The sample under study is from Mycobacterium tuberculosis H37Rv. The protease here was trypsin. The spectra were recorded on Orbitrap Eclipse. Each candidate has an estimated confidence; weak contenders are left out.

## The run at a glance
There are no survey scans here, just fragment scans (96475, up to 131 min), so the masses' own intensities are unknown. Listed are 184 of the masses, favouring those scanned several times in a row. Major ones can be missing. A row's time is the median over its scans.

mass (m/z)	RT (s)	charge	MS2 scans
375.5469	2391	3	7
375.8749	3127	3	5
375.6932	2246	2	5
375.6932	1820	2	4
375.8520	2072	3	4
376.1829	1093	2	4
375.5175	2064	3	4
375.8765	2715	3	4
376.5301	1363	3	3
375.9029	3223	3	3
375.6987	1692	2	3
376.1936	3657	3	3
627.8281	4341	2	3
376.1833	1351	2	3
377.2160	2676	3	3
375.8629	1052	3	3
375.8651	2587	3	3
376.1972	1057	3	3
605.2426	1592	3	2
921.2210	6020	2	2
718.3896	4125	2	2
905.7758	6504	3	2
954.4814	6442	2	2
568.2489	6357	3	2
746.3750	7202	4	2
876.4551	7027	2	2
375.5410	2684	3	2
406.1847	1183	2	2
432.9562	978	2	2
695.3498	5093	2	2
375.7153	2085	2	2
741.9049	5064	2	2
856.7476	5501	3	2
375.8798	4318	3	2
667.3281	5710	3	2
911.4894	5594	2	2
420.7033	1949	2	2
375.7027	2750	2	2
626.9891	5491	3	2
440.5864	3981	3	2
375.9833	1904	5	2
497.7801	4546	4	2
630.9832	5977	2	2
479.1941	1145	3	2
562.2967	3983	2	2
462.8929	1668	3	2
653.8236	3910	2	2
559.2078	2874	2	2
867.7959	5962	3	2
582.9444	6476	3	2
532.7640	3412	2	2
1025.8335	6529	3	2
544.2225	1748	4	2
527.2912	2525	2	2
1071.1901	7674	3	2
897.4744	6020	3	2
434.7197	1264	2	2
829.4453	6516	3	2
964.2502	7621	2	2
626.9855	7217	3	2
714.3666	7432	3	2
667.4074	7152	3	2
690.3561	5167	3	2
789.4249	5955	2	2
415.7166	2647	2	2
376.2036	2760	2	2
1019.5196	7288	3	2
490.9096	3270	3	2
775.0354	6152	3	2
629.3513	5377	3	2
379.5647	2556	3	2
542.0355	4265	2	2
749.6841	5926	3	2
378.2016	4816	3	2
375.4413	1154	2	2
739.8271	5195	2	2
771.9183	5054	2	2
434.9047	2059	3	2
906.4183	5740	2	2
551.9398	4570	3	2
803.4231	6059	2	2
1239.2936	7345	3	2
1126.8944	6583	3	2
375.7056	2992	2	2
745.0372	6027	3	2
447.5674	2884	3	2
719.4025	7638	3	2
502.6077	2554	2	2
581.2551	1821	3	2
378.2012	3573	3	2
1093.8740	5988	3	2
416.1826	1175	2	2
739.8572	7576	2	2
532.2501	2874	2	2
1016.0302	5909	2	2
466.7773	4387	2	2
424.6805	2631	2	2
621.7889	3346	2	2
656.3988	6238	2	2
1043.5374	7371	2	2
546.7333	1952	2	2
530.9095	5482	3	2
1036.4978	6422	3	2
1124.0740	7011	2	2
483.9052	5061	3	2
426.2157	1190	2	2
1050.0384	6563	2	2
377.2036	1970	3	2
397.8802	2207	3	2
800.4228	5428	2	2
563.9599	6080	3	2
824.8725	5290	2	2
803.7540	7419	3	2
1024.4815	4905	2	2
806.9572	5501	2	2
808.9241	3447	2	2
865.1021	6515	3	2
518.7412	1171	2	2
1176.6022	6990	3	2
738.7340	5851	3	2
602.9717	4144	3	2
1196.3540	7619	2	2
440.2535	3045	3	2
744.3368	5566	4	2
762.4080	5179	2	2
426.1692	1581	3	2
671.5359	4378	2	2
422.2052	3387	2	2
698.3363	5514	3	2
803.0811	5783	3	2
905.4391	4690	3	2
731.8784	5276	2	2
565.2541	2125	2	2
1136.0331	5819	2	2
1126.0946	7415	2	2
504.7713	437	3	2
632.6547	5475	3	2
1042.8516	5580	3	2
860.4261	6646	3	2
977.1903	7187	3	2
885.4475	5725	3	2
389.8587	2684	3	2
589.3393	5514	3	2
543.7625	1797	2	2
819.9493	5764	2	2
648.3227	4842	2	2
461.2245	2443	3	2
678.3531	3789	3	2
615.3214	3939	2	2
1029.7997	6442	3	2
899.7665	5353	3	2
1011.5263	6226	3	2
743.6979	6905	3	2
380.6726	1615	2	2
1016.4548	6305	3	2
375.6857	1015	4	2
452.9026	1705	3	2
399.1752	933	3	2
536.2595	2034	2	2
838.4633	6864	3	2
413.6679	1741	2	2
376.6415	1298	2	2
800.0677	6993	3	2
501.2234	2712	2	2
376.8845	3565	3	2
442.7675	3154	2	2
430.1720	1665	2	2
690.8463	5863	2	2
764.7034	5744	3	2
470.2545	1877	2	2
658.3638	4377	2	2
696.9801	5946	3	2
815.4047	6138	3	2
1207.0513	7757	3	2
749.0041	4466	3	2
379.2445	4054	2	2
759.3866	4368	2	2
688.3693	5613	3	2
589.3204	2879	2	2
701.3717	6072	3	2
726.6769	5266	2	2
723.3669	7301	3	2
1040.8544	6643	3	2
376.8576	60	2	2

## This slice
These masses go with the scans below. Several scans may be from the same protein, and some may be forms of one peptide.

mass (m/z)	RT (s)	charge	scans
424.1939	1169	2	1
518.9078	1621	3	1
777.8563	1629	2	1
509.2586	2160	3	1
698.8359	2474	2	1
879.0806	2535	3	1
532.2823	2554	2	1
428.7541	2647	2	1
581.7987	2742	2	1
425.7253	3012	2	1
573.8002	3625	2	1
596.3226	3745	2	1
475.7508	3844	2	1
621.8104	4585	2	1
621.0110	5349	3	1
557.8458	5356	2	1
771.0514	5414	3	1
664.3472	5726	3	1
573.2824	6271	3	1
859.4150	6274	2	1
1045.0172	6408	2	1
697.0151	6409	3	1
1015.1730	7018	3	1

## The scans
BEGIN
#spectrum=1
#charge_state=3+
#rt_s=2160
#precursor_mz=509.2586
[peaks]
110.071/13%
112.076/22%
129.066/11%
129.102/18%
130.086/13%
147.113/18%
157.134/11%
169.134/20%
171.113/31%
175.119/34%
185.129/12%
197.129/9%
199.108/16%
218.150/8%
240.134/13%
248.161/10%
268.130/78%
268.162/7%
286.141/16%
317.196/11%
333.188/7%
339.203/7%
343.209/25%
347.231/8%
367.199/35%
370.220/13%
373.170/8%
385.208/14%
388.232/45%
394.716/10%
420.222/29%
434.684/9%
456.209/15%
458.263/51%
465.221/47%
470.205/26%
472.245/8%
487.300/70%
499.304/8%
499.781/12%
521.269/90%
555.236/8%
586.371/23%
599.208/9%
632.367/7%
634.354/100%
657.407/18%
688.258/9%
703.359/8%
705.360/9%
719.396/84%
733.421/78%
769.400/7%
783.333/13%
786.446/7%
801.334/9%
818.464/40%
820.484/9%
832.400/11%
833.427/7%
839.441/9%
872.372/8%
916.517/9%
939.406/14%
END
Possible sequences:
1. KC(+57.02)HEPSEAVVAAAR via the M+1 peak (prob. 99%)
Source protein: Conserved protein (Rv2409c, P71734)
Identified fragments:
y1 +R	175.119
y3 +AA	317.196
y4 +A	388.232
y5 +V	487.300
y6 +V	586.371
y7 +A	657.407
y8 +E	786.446
y11^3 +EPS	367.199
b4	555.236
b7^2 +PSE	434.684
b8 +A	939.406
b8^2	470.205
y4-18	370.220
y8-17^2	385.208
immonium H	110.071

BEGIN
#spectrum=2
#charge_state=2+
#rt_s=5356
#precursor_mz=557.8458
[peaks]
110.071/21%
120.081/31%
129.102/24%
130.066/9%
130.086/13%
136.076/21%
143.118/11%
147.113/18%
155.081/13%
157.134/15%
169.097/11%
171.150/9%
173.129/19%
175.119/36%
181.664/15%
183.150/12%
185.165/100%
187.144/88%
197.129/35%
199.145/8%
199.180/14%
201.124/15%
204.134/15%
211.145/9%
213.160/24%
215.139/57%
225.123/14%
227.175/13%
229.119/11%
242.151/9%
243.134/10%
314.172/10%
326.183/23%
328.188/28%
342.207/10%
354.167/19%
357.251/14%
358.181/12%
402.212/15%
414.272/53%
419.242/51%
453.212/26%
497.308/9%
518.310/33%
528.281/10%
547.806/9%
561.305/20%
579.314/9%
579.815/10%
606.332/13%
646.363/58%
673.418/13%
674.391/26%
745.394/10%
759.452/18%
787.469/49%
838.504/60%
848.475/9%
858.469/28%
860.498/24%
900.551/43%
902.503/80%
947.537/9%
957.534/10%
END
Possible sequences:
1. TLINATQLLK (prob. 90%)
Source protein: ESX-1 secretion-associated protein EspA (espA, P9WJE1)
Identified fragments:
y1 +K	147.113
y7	787.469
y8 +I	900.551
b2 +TL	215.139
y1-18	129.102
y1-17	130.086
b2-18	197.129
a2	187.144
Likely interfering peptide: VIDLIM(+15.99)PIGK (2+, m/z 557.83): y2 204.134, b2 213.160, b3 328.188, y4 414.272, y5 561.305, y6 674.391, y8 902.503

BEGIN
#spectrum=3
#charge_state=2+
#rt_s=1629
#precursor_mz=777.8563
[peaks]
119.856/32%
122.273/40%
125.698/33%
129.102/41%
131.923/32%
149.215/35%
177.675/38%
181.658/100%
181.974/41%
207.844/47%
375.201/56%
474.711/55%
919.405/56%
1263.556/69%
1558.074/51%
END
Possible sequences:
1. KYSEGAAAGTEDAER (prob. 60%)
Source protein: ESX-1 secretion-associated protein EspA (espA, P9WJE1), if the peptide is right
Identified fragments:
y3 +AER	375.201
y9	919.405
y13	1263.556

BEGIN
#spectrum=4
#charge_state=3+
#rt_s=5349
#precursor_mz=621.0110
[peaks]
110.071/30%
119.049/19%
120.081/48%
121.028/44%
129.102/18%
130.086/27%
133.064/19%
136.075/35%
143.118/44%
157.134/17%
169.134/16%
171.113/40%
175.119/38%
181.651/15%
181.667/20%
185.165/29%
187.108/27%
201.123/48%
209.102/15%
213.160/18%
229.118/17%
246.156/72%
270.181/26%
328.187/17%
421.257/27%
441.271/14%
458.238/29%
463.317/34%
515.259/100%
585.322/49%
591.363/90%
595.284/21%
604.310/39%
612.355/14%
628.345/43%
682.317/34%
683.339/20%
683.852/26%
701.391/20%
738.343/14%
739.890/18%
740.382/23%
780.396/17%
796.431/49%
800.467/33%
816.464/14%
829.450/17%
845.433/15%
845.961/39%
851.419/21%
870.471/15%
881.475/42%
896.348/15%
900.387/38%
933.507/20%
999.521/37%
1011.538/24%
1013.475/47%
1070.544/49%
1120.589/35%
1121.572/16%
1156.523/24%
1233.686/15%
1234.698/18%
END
Possible sequences:
1. VAVLLSAHAEELIGPDAR (prob. 99%)
Source protein: Polyketide synthetase MbtD (Polyketide synthase) (mbtD, P71719)
Identified fragments:
y1 +R	175.119
y2 +A	246.156
y4 +PD	458.238
y5 +G	515.259
y6 +I	628.345
y8 +EL	870.471
y9 +E	999.521
y10 +A	1070.544
y11^2 +H	604.310
y13^2 +SA	683.339
y14^2 +L	739.890
y15^2 +L	796.431
y16^2 +V	845.961
y17^2 +A	881.475
b2 +VA	171.113
b3 +V	270.181
b11	1120.589
b12 +L	1233.686
a2	143.118
VL-28 internal	185.165
LS internal	201.123
AH internal	209.102
VL internal	213.160
immonium H	110.071
b12+i	1234.698

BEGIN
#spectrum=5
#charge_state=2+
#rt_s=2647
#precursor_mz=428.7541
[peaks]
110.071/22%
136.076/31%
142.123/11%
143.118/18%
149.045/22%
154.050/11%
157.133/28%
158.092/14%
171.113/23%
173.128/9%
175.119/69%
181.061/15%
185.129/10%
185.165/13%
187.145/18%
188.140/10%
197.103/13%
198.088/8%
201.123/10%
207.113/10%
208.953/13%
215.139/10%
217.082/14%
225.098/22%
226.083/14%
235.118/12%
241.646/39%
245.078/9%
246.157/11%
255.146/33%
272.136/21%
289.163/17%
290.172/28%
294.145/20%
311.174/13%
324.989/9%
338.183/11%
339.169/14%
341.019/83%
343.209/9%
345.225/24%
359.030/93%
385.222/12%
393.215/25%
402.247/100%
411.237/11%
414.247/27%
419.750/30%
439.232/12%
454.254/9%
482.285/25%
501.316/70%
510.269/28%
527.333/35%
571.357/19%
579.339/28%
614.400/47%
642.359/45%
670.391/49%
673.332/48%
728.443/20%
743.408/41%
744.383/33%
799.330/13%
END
Possible sequences:
1. QNLVLNR (prob. 99%)
Source protein: Conserved protein (Rv2409c, P71734)
Identified fragments:
y1 +R	175.119
y2 +N	289.163
y3 +L	402.247
y4 +V	501.316
y5 +L	614.400
y6 +N	728.443
y1-17	158.092
y2-17	272.136
y3-17	385.222
b2-18	225.098
b2-17	226.083
b3-18	338.183
b3-17	339.169
precursor-18^2	419.750
Likely interfering peptide: ITDLAAPR (2+, m/z 428.75): b2 215.139, y3 343.209, y4 414.247, y5 527.333, y6 642.359, y7 743.408

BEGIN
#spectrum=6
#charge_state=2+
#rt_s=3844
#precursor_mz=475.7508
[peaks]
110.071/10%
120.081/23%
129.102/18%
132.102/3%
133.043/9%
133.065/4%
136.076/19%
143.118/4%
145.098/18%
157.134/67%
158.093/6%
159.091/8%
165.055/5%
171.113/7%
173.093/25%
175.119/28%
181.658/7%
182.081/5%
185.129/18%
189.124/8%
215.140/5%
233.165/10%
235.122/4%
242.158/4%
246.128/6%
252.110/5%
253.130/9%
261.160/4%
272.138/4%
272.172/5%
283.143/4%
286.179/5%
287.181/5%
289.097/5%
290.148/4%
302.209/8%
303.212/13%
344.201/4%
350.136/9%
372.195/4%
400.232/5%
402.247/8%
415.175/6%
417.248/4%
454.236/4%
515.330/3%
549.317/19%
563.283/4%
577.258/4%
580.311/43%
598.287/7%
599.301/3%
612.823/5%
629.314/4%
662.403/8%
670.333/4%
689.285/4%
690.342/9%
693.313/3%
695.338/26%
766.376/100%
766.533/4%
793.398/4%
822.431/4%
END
Possible sequences:
1. AIADYLER (prob. 99%)
Source protein: Polyketide synthetase MbtD (Polyketide synthase) (mbtD, P71719)
Identified fragments:
y1 +R	175.119
y3 +LE	417.248
y4 +Y	580.311
y5 +D	695.338
y6 +A	766.376
b2 +AI	185.129
y1-17	158.093
y4-17	563.283
a2	157.134
ADY internal	350.136
immonium Y	136.076

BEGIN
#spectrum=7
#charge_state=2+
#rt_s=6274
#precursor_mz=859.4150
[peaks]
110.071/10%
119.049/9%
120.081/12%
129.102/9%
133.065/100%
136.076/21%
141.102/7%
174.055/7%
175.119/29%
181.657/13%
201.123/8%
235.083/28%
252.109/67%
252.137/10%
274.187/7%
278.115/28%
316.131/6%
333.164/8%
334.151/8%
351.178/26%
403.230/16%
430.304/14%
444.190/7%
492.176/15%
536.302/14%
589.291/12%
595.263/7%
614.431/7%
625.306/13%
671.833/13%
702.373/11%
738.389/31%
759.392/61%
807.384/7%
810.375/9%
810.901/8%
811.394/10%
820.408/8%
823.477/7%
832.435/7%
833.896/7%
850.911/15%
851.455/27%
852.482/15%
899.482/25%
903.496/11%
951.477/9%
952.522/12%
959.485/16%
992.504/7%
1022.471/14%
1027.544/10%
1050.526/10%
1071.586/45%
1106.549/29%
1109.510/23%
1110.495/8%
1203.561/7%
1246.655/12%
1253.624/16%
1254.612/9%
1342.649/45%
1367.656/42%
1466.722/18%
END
Possible sequences:
1. NHVNFFQELADLDR (prob. 99%)
Source protein: ESX-1 secretion-associated protein EspA (espA, P9WJE1)
Identified fragments:
y1 +R	175.119
y3 +LD	403.230
y5 +AD	589.291
y6 +L	702.373
y8 +QE	959.485
y9 +F	1106.549
y10 +F	1253.624
y11 +N	1367.656
y12 +V	1466.722
b2 +NH	252.109
b3 +V	351.178
b2-17	235.083
b3-18	333.164
b3-17	334.151
b5-17	595.263
precursor-17^2	850.911
immonium H	110.071
immonium F	120.081

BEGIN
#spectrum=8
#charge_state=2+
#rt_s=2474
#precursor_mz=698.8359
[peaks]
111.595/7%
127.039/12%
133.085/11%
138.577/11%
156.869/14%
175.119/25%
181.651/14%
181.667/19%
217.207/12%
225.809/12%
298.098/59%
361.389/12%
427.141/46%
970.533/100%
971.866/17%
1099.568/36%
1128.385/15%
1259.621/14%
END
Possible sequences:
1. C(+57.02)HEPSEAVVAAAR (prob. 90%)
Source protein: Conserved protein (Rv2409c, P71734)
Identified fragments:
y1 +R	175.119
y10	970.533
y11 +E	1099.568
b2 +C(+57.02)H	298.098
b3 +E	427.141

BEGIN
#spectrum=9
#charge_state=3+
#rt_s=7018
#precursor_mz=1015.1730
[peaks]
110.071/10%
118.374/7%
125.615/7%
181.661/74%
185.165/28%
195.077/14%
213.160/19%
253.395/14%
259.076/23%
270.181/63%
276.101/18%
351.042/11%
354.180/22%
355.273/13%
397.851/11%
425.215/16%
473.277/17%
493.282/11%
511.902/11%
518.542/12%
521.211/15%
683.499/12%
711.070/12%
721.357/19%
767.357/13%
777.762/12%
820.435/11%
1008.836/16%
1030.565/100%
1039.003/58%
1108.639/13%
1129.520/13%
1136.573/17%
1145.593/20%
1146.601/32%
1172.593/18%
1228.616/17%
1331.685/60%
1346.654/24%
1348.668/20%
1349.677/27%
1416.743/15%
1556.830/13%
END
Possible sequences:
1. QM(+15.99)APQQAIEASLHEFTVDPLVFAADAAR via the M+1 peak (prob. 90%)
Source protein: Polyketide synthetase MbtD (Polyketide synthase) (mbtD, P71719)
Identified fragments:
y7	721.357
y8 +V	820.435
y10 +PL	1030.565
y11 +D	1145.593
y21^2	1136.573
y25^2	1348.668
b2 +QM(+15.99)	276.101
b2-17	259.076
b14-17^2	767.357
precursor-18^3	1008.836
APQQ internal	425.215
immonium H	110.071
y11+i	1146.601

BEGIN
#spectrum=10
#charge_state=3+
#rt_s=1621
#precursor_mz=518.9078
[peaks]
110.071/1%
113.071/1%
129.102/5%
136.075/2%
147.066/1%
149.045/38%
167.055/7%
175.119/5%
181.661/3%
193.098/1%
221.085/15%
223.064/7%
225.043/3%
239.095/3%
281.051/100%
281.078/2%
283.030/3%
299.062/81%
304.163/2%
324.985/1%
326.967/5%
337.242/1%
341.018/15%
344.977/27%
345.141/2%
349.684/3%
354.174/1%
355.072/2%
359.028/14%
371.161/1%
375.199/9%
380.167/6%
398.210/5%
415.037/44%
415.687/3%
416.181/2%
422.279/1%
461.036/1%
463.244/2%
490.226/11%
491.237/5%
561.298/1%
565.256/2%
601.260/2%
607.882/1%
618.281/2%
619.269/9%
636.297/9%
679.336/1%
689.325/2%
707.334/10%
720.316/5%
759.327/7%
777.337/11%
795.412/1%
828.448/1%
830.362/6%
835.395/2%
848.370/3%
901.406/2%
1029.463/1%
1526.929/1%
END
Possible sequences:
1. KYSEGAAAGTEDAER (prob. 99%)
Source protein: ESX-1 secretion-associated protein EspA (espA, P9WJE1)
Identified fragments:
y1 +R	175.119
y2 +E	304.163
y3 +A	375.199
y4 +D	490.226
y5 +E	619.269
y6 +T	720.316
y7 +G	777.337
y8 +A	848.370
b5	565.256
b6 +A	636.297
b7 +A	707.334
b7^2	354.174
b9 +AG	835.395
y5-18	601.260
y7-18	759.327
y7-18^2	380.167
y8-18	830.362
y8-18^2	415.687
y8-17^2	416.181
y9-18	901.406
y11-18	1029.463
b7-18	689.325
a7	679.336
SEGA internal	345.141
immonium Y	136.075

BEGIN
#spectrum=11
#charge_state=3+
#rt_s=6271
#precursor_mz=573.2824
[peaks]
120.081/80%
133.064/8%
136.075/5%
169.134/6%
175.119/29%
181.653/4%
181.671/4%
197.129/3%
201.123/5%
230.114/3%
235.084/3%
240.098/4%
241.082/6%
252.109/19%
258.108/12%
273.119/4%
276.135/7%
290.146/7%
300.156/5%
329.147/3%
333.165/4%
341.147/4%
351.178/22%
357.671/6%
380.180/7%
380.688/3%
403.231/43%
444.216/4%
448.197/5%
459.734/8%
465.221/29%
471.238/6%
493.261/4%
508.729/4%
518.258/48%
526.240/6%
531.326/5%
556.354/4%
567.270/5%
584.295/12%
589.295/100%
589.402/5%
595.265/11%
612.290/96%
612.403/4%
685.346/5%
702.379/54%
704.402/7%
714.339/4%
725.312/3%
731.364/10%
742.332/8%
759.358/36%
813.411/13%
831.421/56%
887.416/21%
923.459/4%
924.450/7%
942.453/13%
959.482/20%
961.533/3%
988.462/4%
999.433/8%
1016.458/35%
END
The same neutral mass as scan 7, in a different charge state and at about the same time. Recurring here: that scan's b2, b3, y1, y3, y5, y6 and y8.
Possible sequences:
1. NHVNFFQELADLDR (prob. 99%)
Source protein: ESX-1 secretion-associated protein EspA (espA, P9WJE1)
Identified fragments:
y1 +R	175.119
y2 +D	290.146
y3 +L	403.231
y4 +D	518.258
y5 +A	589.295
y6 +L	702.379
y7 +E	831.421
y8 +Q	959.482
b2 +NH	252.109
b3 +V	351.178
b4 +N	465.221
b5 +F	612.290
b6 +F	759.358
b6^2	380.180
b7 +Q	887.416
b7^2	444.216
b8 +E	1016.458
b8^2	508.729
y2-17	273.119
y6-17	685.346
y7-18	813.411
y8-17	942.453
y8-18^2	471.238
b2-17	235.084
b3-18	333.165
b4-17	448.197
b5-17	595.265
b6-17	742.332
b8-17	999.433
a5	584.295
a6	731.364
a8	988.462
QE-28 internal	230.114
QE-18 internal	240.098
QE internal	258.108
FQ internal	276.135
LAD internal	300.156
immonium F	120.081

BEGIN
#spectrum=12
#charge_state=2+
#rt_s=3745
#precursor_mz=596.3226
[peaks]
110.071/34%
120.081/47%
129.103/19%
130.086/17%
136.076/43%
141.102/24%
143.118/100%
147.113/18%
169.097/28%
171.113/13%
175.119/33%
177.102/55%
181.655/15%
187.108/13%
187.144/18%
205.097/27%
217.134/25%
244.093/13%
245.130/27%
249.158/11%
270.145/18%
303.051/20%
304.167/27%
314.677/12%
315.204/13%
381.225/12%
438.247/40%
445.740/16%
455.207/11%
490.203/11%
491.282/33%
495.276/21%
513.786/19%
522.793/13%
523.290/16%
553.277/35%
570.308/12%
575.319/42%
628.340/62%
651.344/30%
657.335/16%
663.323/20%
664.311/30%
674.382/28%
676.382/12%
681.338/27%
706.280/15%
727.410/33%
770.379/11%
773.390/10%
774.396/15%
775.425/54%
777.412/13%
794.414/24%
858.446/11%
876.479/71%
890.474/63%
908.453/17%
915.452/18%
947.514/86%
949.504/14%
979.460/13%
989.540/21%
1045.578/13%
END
Possible sequences:
1. FPATTVTEVAR (prob. 99%)
Source protein: Polyketide synthetase MbtD (Polyketide synthase) (mbtD, P71719)
Identified fragments:
y1 +R	175.119
y5	575.319
y6 +V	674.382
y7 +T	775.425
y8 +T	876.479
y9 +A	947.514
y10^2 +P	522.793
b2 +FP	245.130
y10-18^2	513.786
a2	217.134
PAT internal	270.145
immonium F	120.081
y10^2+i	523.290
Likely interfering peptide: GLM(+15.99)TTIHAYTQDQNLQDGPHK (4+, m/z 596.79): y1 147.113, b2 171.113, y3 381.225, y4 438.247, y5 553.277, y7 794.414, y8 908.453

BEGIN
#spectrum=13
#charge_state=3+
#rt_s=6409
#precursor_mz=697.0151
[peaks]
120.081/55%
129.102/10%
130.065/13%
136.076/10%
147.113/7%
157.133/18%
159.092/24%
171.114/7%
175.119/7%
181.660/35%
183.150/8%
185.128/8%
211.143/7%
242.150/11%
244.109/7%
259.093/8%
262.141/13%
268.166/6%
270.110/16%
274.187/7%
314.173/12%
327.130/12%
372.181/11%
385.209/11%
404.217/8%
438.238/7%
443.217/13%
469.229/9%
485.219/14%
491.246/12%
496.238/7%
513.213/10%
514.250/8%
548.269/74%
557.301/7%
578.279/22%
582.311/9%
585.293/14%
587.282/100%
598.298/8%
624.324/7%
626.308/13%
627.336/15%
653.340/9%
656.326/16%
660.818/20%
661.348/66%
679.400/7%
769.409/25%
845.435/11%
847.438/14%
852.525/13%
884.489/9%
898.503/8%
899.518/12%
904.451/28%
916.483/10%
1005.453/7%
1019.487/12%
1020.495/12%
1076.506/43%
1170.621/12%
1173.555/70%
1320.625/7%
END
Possible sequences:
1. ALEELAAAFPGDGWLGSAADK (prob. 98%)
Source protein: ESX-1 secretion-associated protein EspA (espA, P9WJE1)
Identified fragments:
y1 +K	147.113
y2 +D	262.141
y4 +AA	404.217
y5 +S	491.246
y6 +G	548.269
y7 +L	661.348
y8 +W	847.438
y9 +G	904.451
y10 +D	1019.487
y11 +G	1076.506
y12 +P	1173.555
y12^2	587.282
y13 +F	1320.625
y13^2	660.818
b2 +AL	185.128
b3 +E	314.173
b4 +E	443.217
b6 +LA	627.336
b8 +AA	769.409
b9 +F	916.483
y1-18	129.102
y12-18^2	578.279
a2	157.133
LG internal	171.114
GW internal	244.109
EE internal	259.093
PGD internal	270.110
PGDG internal	327.130
LEE internal	372.181
ELAA internal	385.209
PGDGW internal	513.213
immonium F	120.081
immonium W	159.092
y10+i	1020.495

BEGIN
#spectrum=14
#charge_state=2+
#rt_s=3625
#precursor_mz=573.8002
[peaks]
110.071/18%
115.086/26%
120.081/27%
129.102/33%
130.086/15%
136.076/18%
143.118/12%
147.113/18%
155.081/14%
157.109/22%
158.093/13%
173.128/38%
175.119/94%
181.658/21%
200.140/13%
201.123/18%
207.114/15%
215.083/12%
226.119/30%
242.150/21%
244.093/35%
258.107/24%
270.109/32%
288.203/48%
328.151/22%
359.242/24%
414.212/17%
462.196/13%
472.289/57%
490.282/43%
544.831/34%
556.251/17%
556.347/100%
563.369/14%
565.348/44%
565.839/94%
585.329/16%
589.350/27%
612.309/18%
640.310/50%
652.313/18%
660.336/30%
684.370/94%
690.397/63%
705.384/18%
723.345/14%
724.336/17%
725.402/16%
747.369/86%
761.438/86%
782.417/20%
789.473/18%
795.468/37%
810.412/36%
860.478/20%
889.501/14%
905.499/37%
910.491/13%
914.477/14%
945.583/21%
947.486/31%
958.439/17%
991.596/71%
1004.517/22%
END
Possible sequences:
1. AADQATVAMLR (prob. 99%)
Source protein: Polyketide synthetase MbtD (Polyketide synthase) (mbtD, P71719)
Identified fragments:
y1 +R	175.119
y2 +L	288.203
y4 +AM	490.282
y5 +V	589.350
y6 +T	690.397
y7 +A	761.438
y8 +Q	889.501
y9 +D	1004.517
b3 +AAD	258.107
y1-18	157.109
y1-17	158.093
a2	115.086

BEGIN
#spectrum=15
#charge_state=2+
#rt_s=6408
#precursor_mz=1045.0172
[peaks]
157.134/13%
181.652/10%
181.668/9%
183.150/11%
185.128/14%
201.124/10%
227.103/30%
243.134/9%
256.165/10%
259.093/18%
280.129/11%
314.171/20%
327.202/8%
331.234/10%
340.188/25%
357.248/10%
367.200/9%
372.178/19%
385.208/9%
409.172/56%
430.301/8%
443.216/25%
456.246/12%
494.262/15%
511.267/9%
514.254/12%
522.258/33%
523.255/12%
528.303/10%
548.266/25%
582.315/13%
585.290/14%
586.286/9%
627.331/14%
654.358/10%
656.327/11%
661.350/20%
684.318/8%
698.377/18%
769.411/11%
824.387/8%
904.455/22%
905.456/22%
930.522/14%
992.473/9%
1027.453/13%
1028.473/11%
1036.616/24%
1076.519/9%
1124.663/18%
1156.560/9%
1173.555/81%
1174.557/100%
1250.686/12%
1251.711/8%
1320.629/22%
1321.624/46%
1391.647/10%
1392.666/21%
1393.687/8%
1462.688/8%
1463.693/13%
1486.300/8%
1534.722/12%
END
The same neutral mass as scan 13, at another charge and at about the same time. The peaks in common include that scan's b6, b8, y6, y7, y9, y11, y12 and y13.
Possible sequences:
1. ALEELAAAFPGDGWLGSAADK (prob. 99%)
Source protein: ESX-1 secretion-associated protein EspA (espA, P9WJE1)
Identified fragments:
y6	548.266
y7 +L	661.350
y9 +GW	904.455
y11 +GD	1076.519
y12 +P	1173.555
y13 +F	1320.629
y14 +A	1391.647
y15 +A	1462.688
b2 +AL	185.128
b3 +E	314.171
b4 +E	443.216
b6 +LA	627.331
b7 +A	698.377
b8 +A	769.411
a2	157.134
LAA internal	256.165
LAAA internal	327.202
LEE internal	372.178
ELAA internal	385.208
y9+i	905.456
y12+i	1174.557
y15+i	1463.693

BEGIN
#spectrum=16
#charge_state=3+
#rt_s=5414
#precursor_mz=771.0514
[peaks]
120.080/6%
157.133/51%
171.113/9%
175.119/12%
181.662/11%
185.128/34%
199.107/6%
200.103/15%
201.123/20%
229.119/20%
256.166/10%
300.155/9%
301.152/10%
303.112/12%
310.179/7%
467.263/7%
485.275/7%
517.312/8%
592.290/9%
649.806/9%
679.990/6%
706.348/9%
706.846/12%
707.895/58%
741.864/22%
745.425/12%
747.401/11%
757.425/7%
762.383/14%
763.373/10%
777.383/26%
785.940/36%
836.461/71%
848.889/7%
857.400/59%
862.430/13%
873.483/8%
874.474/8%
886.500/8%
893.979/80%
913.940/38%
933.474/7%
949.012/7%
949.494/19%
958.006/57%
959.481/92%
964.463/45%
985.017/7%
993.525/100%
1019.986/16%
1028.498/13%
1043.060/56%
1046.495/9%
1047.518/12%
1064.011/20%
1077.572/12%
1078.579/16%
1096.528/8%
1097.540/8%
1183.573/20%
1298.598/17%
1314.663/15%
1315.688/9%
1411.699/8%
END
Possible sequences:
1. ALAQTLC(+57.02)AAIDSHPDTELSAAR (prob. 99%)
Source protein: Polyketide synthetase MbtD (Polyketide synthase) (mbtD, P71719)
Identified fragments:
y1 +R	175.119
y5	517.312
y7 +TE	747.401
y8 +D	862.430
y9 +P	959.481
y10 +H	1096.528
y11 +S	1183.573
y11^2	592.290
y12 +D	1298.598
y12^2	649.806
y13 +I	1411.699
y13^2	706.348
y14^2 +A	741.864
y15^2 +A	777.383
y16^2 +C(+57.02)	857.400
y17^2 +L	913.940
y18^2 +T	964.463
y19^2 +Q	1028.498
y20^2 +A	1064.011
b2 +AL	185.128
b3 +A	256.166
b5 +QT	485.275
y16-17^2	848.889
y19-17^2	1019.986
b5-18	467.263
a2	157.133
AQ internal	200.103
LS internal	201.123
ID internal	229.119
AID internal	300.155
AQT internal	301.152
C(+57.02)AA internal	303.112
y13^2+i	706.846
y10+i	1097.540

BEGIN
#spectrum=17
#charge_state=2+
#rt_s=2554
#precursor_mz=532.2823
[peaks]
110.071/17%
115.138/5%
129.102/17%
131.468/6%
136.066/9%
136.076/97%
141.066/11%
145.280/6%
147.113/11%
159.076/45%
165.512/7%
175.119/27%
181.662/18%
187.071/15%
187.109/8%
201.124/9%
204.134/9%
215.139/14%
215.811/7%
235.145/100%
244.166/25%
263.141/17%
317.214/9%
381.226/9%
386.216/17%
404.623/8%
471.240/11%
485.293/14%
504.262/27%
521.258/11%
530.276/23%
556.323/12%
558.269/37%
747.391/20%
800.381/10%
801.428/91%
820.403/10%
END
Possible sequences:
1. YVSGYLHPK (prob. 98%)
Source protein: Conserved protein (Rv2409c, P71734)
Identified fragments:
y1 +K	147.113
y2 +P	244.166
y3 +H	381.226
y7	801.428
b2 +YV	263.141
b7	820.403
y1-18	129.102
a2	235.145
VS internal	187.109
GYLH internal	471.240
immonium H	110.071
immonium Y	136.076

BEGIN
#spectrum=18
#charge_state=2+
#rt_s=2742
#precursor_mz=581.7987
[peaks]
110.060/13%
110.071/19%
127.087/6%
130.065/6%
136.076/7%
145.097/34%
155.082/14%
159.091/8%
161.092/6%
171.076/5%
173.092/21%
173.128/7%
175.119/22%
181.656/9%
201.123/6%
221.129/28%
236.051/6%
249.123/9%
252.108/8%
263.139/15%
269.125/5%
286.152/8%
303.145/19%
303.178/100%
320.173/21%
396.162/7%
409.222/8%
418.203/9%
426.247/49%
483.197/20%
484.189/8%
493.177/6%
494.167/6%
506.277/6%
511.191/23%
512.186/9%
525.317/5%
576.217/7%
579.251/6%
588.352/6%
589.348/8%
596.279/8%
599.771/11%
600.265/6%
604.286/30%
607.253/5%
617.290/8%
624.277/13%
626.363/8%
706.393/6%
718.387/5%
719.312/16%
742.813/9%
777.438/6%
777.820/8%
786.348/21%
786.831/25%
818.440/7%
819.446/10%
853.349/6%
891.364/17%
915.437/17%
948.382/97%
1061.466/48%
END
Relative to scan 14, this peptide measures about 16.00 Da heavier. The peaks in common include that scan's y1. Shifted by that mass: scan 14's y4 to 506.277, y6 to 706.393, y7 to 777.438.
Possible sequences:
1. AADQATVAM(+15.99)LR (prob. 90%)
Source protein: Polyketide synthetase MbtD (Polyketide synthase) (mbtD, P71719)
Identified fragments:
y1 +R	175.119
y4 +AM(+15.99)L	506.277
y5^2 +V	303.178
y6 +T	706.393
y7 +A	777.438
Likely interfering peptide: ATSGDNHLGGDDWDQR (3+, m/z 581.92): b2 173.092, y3 418.203, y4 604.286, y5 719.312, y7 891.364, y8 948.382, y9 1061.466

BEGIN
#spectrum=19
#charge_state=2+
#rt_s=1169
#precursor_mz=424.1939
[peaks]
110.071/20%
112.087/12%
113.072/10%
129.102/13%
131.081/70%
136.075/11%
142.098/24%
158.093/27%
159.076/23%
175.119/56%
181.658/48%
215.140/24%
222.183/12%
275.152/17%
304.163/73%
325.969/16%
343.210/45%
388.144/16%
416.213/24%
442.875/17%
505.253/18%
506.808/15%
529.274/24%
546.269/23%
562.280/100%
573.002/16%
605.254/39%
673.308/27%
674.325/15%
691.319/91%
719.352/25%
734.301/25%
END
Possible sequences:
1. LEDADER (prob. 95%)
Source protein: Polyketide synthetase MbtD (Polyketide synthase) (mbtD, P71719)
Identified fragments:
y1 +R	175.119
y2 +E	304.163
y5 +DAD	605.254
y6 +E	734.301
y1-17	158.093
a2	215.140
immonium R-17	112.087

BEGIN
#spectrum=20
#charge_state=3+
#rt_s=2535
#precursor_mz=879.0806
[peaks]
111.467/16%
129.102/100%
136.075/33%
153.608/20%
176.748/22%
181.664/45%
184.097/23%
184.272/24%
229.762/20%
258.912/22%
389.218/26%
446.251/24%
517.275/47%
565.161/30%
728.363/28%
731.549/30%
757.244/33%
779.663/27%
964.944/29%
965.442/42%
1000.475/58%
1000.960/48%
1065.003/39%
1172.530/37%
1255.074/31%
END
Possible sequences:
1. KYSEGAAAGTEDAERAPVEADAGGGQK (prob. 60%)
Source protein: ESX-1 secretion-associated protein EspA (espA, P9WJE1), if the peptide is right
Identified fragments:
y4	389.218
y6 +AG	517.275
y15^2	728.363
y20^2	964.944
y21^2 +A	1000.475
y25^2	1172.530
y1-18	129.102
immonium Y	136.075
y20^2+i	965.442

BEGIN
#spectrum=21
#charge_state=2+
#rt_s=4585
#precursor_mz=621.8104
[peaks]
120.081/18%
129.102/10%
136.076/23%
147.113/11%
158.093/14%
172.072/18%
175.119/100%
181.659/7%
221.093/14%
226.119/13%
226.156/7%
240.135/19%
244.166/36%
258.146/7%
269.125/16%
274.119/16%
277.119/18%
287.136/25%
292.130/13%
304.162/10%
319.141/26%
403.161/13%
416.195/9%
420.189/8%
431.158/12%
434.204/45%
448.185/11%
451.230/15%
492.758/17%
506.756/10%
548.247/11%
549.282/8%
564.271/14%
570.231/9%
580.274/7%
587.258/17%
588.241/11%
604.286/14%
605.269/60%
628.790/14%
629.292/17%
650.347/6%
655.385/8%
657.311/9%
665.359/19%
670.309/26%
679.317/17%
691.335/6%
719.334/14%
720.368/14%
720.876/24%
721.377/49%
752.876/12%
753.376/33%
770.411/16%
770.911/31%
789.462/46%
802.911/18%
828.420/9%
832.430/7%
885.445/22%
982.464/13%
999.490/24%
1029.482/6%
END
Possible sequences:
1. GSVNGYTLFER (prob. 99%)
Source protein: Polyketide synthetase MbtD (Polyketide synthase) (mbtD, P71719)
Identified fragments:
y1 +R	175.119
y2 +E	304.162
y3 +F	451.230
y5 +TL	665.359
y6 +Y	828.420
y7 +G	885.445
y8 +N	999.490
y1-17	158.093
y2-17	287.136
y3-17	434.204
y8-17	982.464
b3-18	226.119
immonium F	120.081
immonium Y	136.076

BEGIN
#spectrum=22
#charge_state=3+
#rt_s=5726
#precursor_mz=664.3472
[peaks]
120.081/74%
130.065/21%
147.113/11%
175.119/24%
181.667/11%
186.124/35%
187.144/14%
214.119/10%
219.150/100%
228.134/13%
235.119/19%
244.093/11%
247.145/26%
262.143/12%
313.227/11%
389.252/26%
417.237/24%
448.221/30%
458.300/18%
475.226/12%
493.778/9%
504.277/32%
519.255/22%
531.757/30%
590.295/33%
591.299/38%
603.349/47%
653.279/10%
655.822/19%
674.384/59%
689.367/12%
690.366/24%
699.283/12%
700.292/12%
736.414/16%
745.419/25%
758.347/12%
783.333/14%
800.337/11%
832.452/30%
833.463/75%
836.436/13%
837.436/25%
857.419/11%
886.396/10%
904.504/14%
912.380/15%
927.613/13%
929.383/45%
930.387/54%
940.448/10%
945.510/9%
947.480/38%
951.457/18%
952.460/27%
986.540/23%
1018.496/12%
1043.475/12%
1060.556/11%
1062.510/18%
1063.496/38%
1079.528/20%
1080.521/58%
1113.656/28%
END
Possible sequences:
1. GDHALTYVTQAPPVFFAR via the M+1 peak (prob. 85%)
Source protein: Uncharacterized protein Rv1591 (Rv1591, P9WLT5)
Identified fragments:
y1 +R	175.119
y6	736.414
y7 +P	833.463
y7^2	417.237
y8 +A	904.504
b7	758.347
b8 +V	857.419
y12-18^2	689.367
y15-17^2	832.452
b9-18	940.448
immonium F	120.081

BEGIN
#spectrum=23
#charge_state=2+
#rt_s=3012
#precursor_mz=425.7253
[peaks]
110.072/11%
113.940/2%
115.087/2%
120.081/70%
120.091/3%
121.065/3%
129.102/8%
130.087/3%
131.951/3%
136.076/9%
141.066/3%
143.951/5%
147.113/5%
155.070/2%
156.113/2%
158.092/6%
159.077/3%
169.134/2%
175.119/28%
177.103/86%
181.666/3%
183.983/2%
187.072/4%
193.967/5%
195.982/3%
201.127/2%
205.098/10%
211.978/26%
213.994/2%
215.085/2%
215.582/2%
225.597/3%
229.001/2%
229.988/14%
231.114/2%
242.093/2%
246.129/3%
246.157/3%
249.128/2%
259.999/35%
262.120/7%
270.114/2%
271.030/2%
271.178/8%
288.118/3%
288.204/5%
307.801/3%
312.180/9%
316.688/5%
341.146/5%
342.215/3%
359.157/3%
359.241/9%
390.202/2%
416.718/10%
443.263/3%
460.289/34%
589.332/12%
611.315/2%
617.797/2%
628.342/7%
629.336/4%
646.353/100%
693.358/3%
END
Possible sequences:
1. GFGETALR (prob. 99%)
Source protein: Polyketide synthetase MbtD (Polyketide synthase) (mbtD, P71719)
Identified fragments:
y1 +R	175.119
y2 +L	288.204
y3 +A	359.241
y4 +T	460.289
y5 +E	589.332
y6 +G	646.353
b2 +GF	205.098
b3 +G	262.120
y1-17	158.092
y2-17	271.178
y3-17	342.215
y4-17	443.263
y6-18	628.342
a2	177.103
precursor-18^2	416.718
GE-28 internal	159.077
GE internal	187.072
GET internal	288.118
GETA internal	359.157
immonium F	120.081

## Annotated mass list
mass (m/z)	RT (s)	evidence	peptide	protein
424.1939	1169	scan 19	LEDADER	mbtD
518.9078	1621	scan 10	KYSEGAAAGTEDAER	espA
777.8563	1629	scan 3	KYSEGAAAGTEDAER (uncertain)	espA, if the peptide is right
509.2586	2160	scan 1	KC(+57.02)HEPSEAVVAAAR via the M+1 peak	Conserved protein (P71734)
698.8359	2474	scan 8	C(+57.02)HEPSEAVVAAAR	Conserved protein (P71734)
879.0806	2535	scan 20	KYSEGAAAGTEDAERAPVEADAGGGQK (uncertain)	espA, if the peptide is right
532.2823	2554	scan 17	YVSGYLHPK	Conserved protein (P71734)
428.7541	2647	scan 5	QNLVLNR	Conserved protein (P71734)
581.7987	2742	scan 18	AADQATVAM(+15.99)LR	mbtD
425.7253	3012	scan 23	GFGETALR	mbtD
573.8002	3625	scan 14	AADQATVAMLR	mbtD
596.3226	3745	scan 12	FPATTVTEVAR	mbtD
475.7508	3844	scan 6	AIADYLER	mbtD
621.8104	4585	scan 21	GSVNGYTLFER	mbtD
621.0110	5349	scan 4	VAVLLSAHAEELIGPDAR	mbtD
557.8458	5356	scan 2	TLINATQLLK	espA
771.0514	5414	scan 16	ALAQTLC(+57.02)AAIDSHPDTELSAAR	mbtD
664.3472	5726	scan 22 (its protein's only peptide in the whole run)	GDHALTYVTQAPPVFFAR via the M+1 peak	Rv1591 (rests on one peptide)
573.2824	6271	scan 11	NHVNFFQELADLDR	espA
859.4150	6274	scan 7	NHVNFFQELADLDR	espA
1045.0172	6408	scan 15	ALEELAAAFPGDGWLGSAADK	espA
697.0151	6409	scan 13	ALEELAAAFPGDGWLGSAADK	espA
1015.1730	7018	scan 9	QM(+15.99)APQQAIEASLHEFTVDPLVFAADAAR via the M+1 peak	mbtD

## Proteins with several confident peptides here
- Scans 1, 5, 8 and 17: 4 peptides of Conserved protein (Rv2409c, P71734). These scans cover residues 35-41, 132-145 and 195-203 of its 279 residues.
- Scans 2, 7, 10, 11, 13 and 15: 4 peptides of ESX-1 secretion-associated protein EspA (espA, P9WJE1). These scans cover residues 42-62, 69-82, 156-165 and 359-373 of its 392 residues. Scans 3 and 20 may belong here too.
- Scans 4, 6, 9, 12, 14, 16, 18, 19, 21 and 23: 9 peptides of Polyketide synthetase MbtD (Polyketide synthase) (mbtD, P71719). These scans cover residues 11-47, 498-519, 630-648, 701-711, 867-894 and 986-992 of its 1004 residues.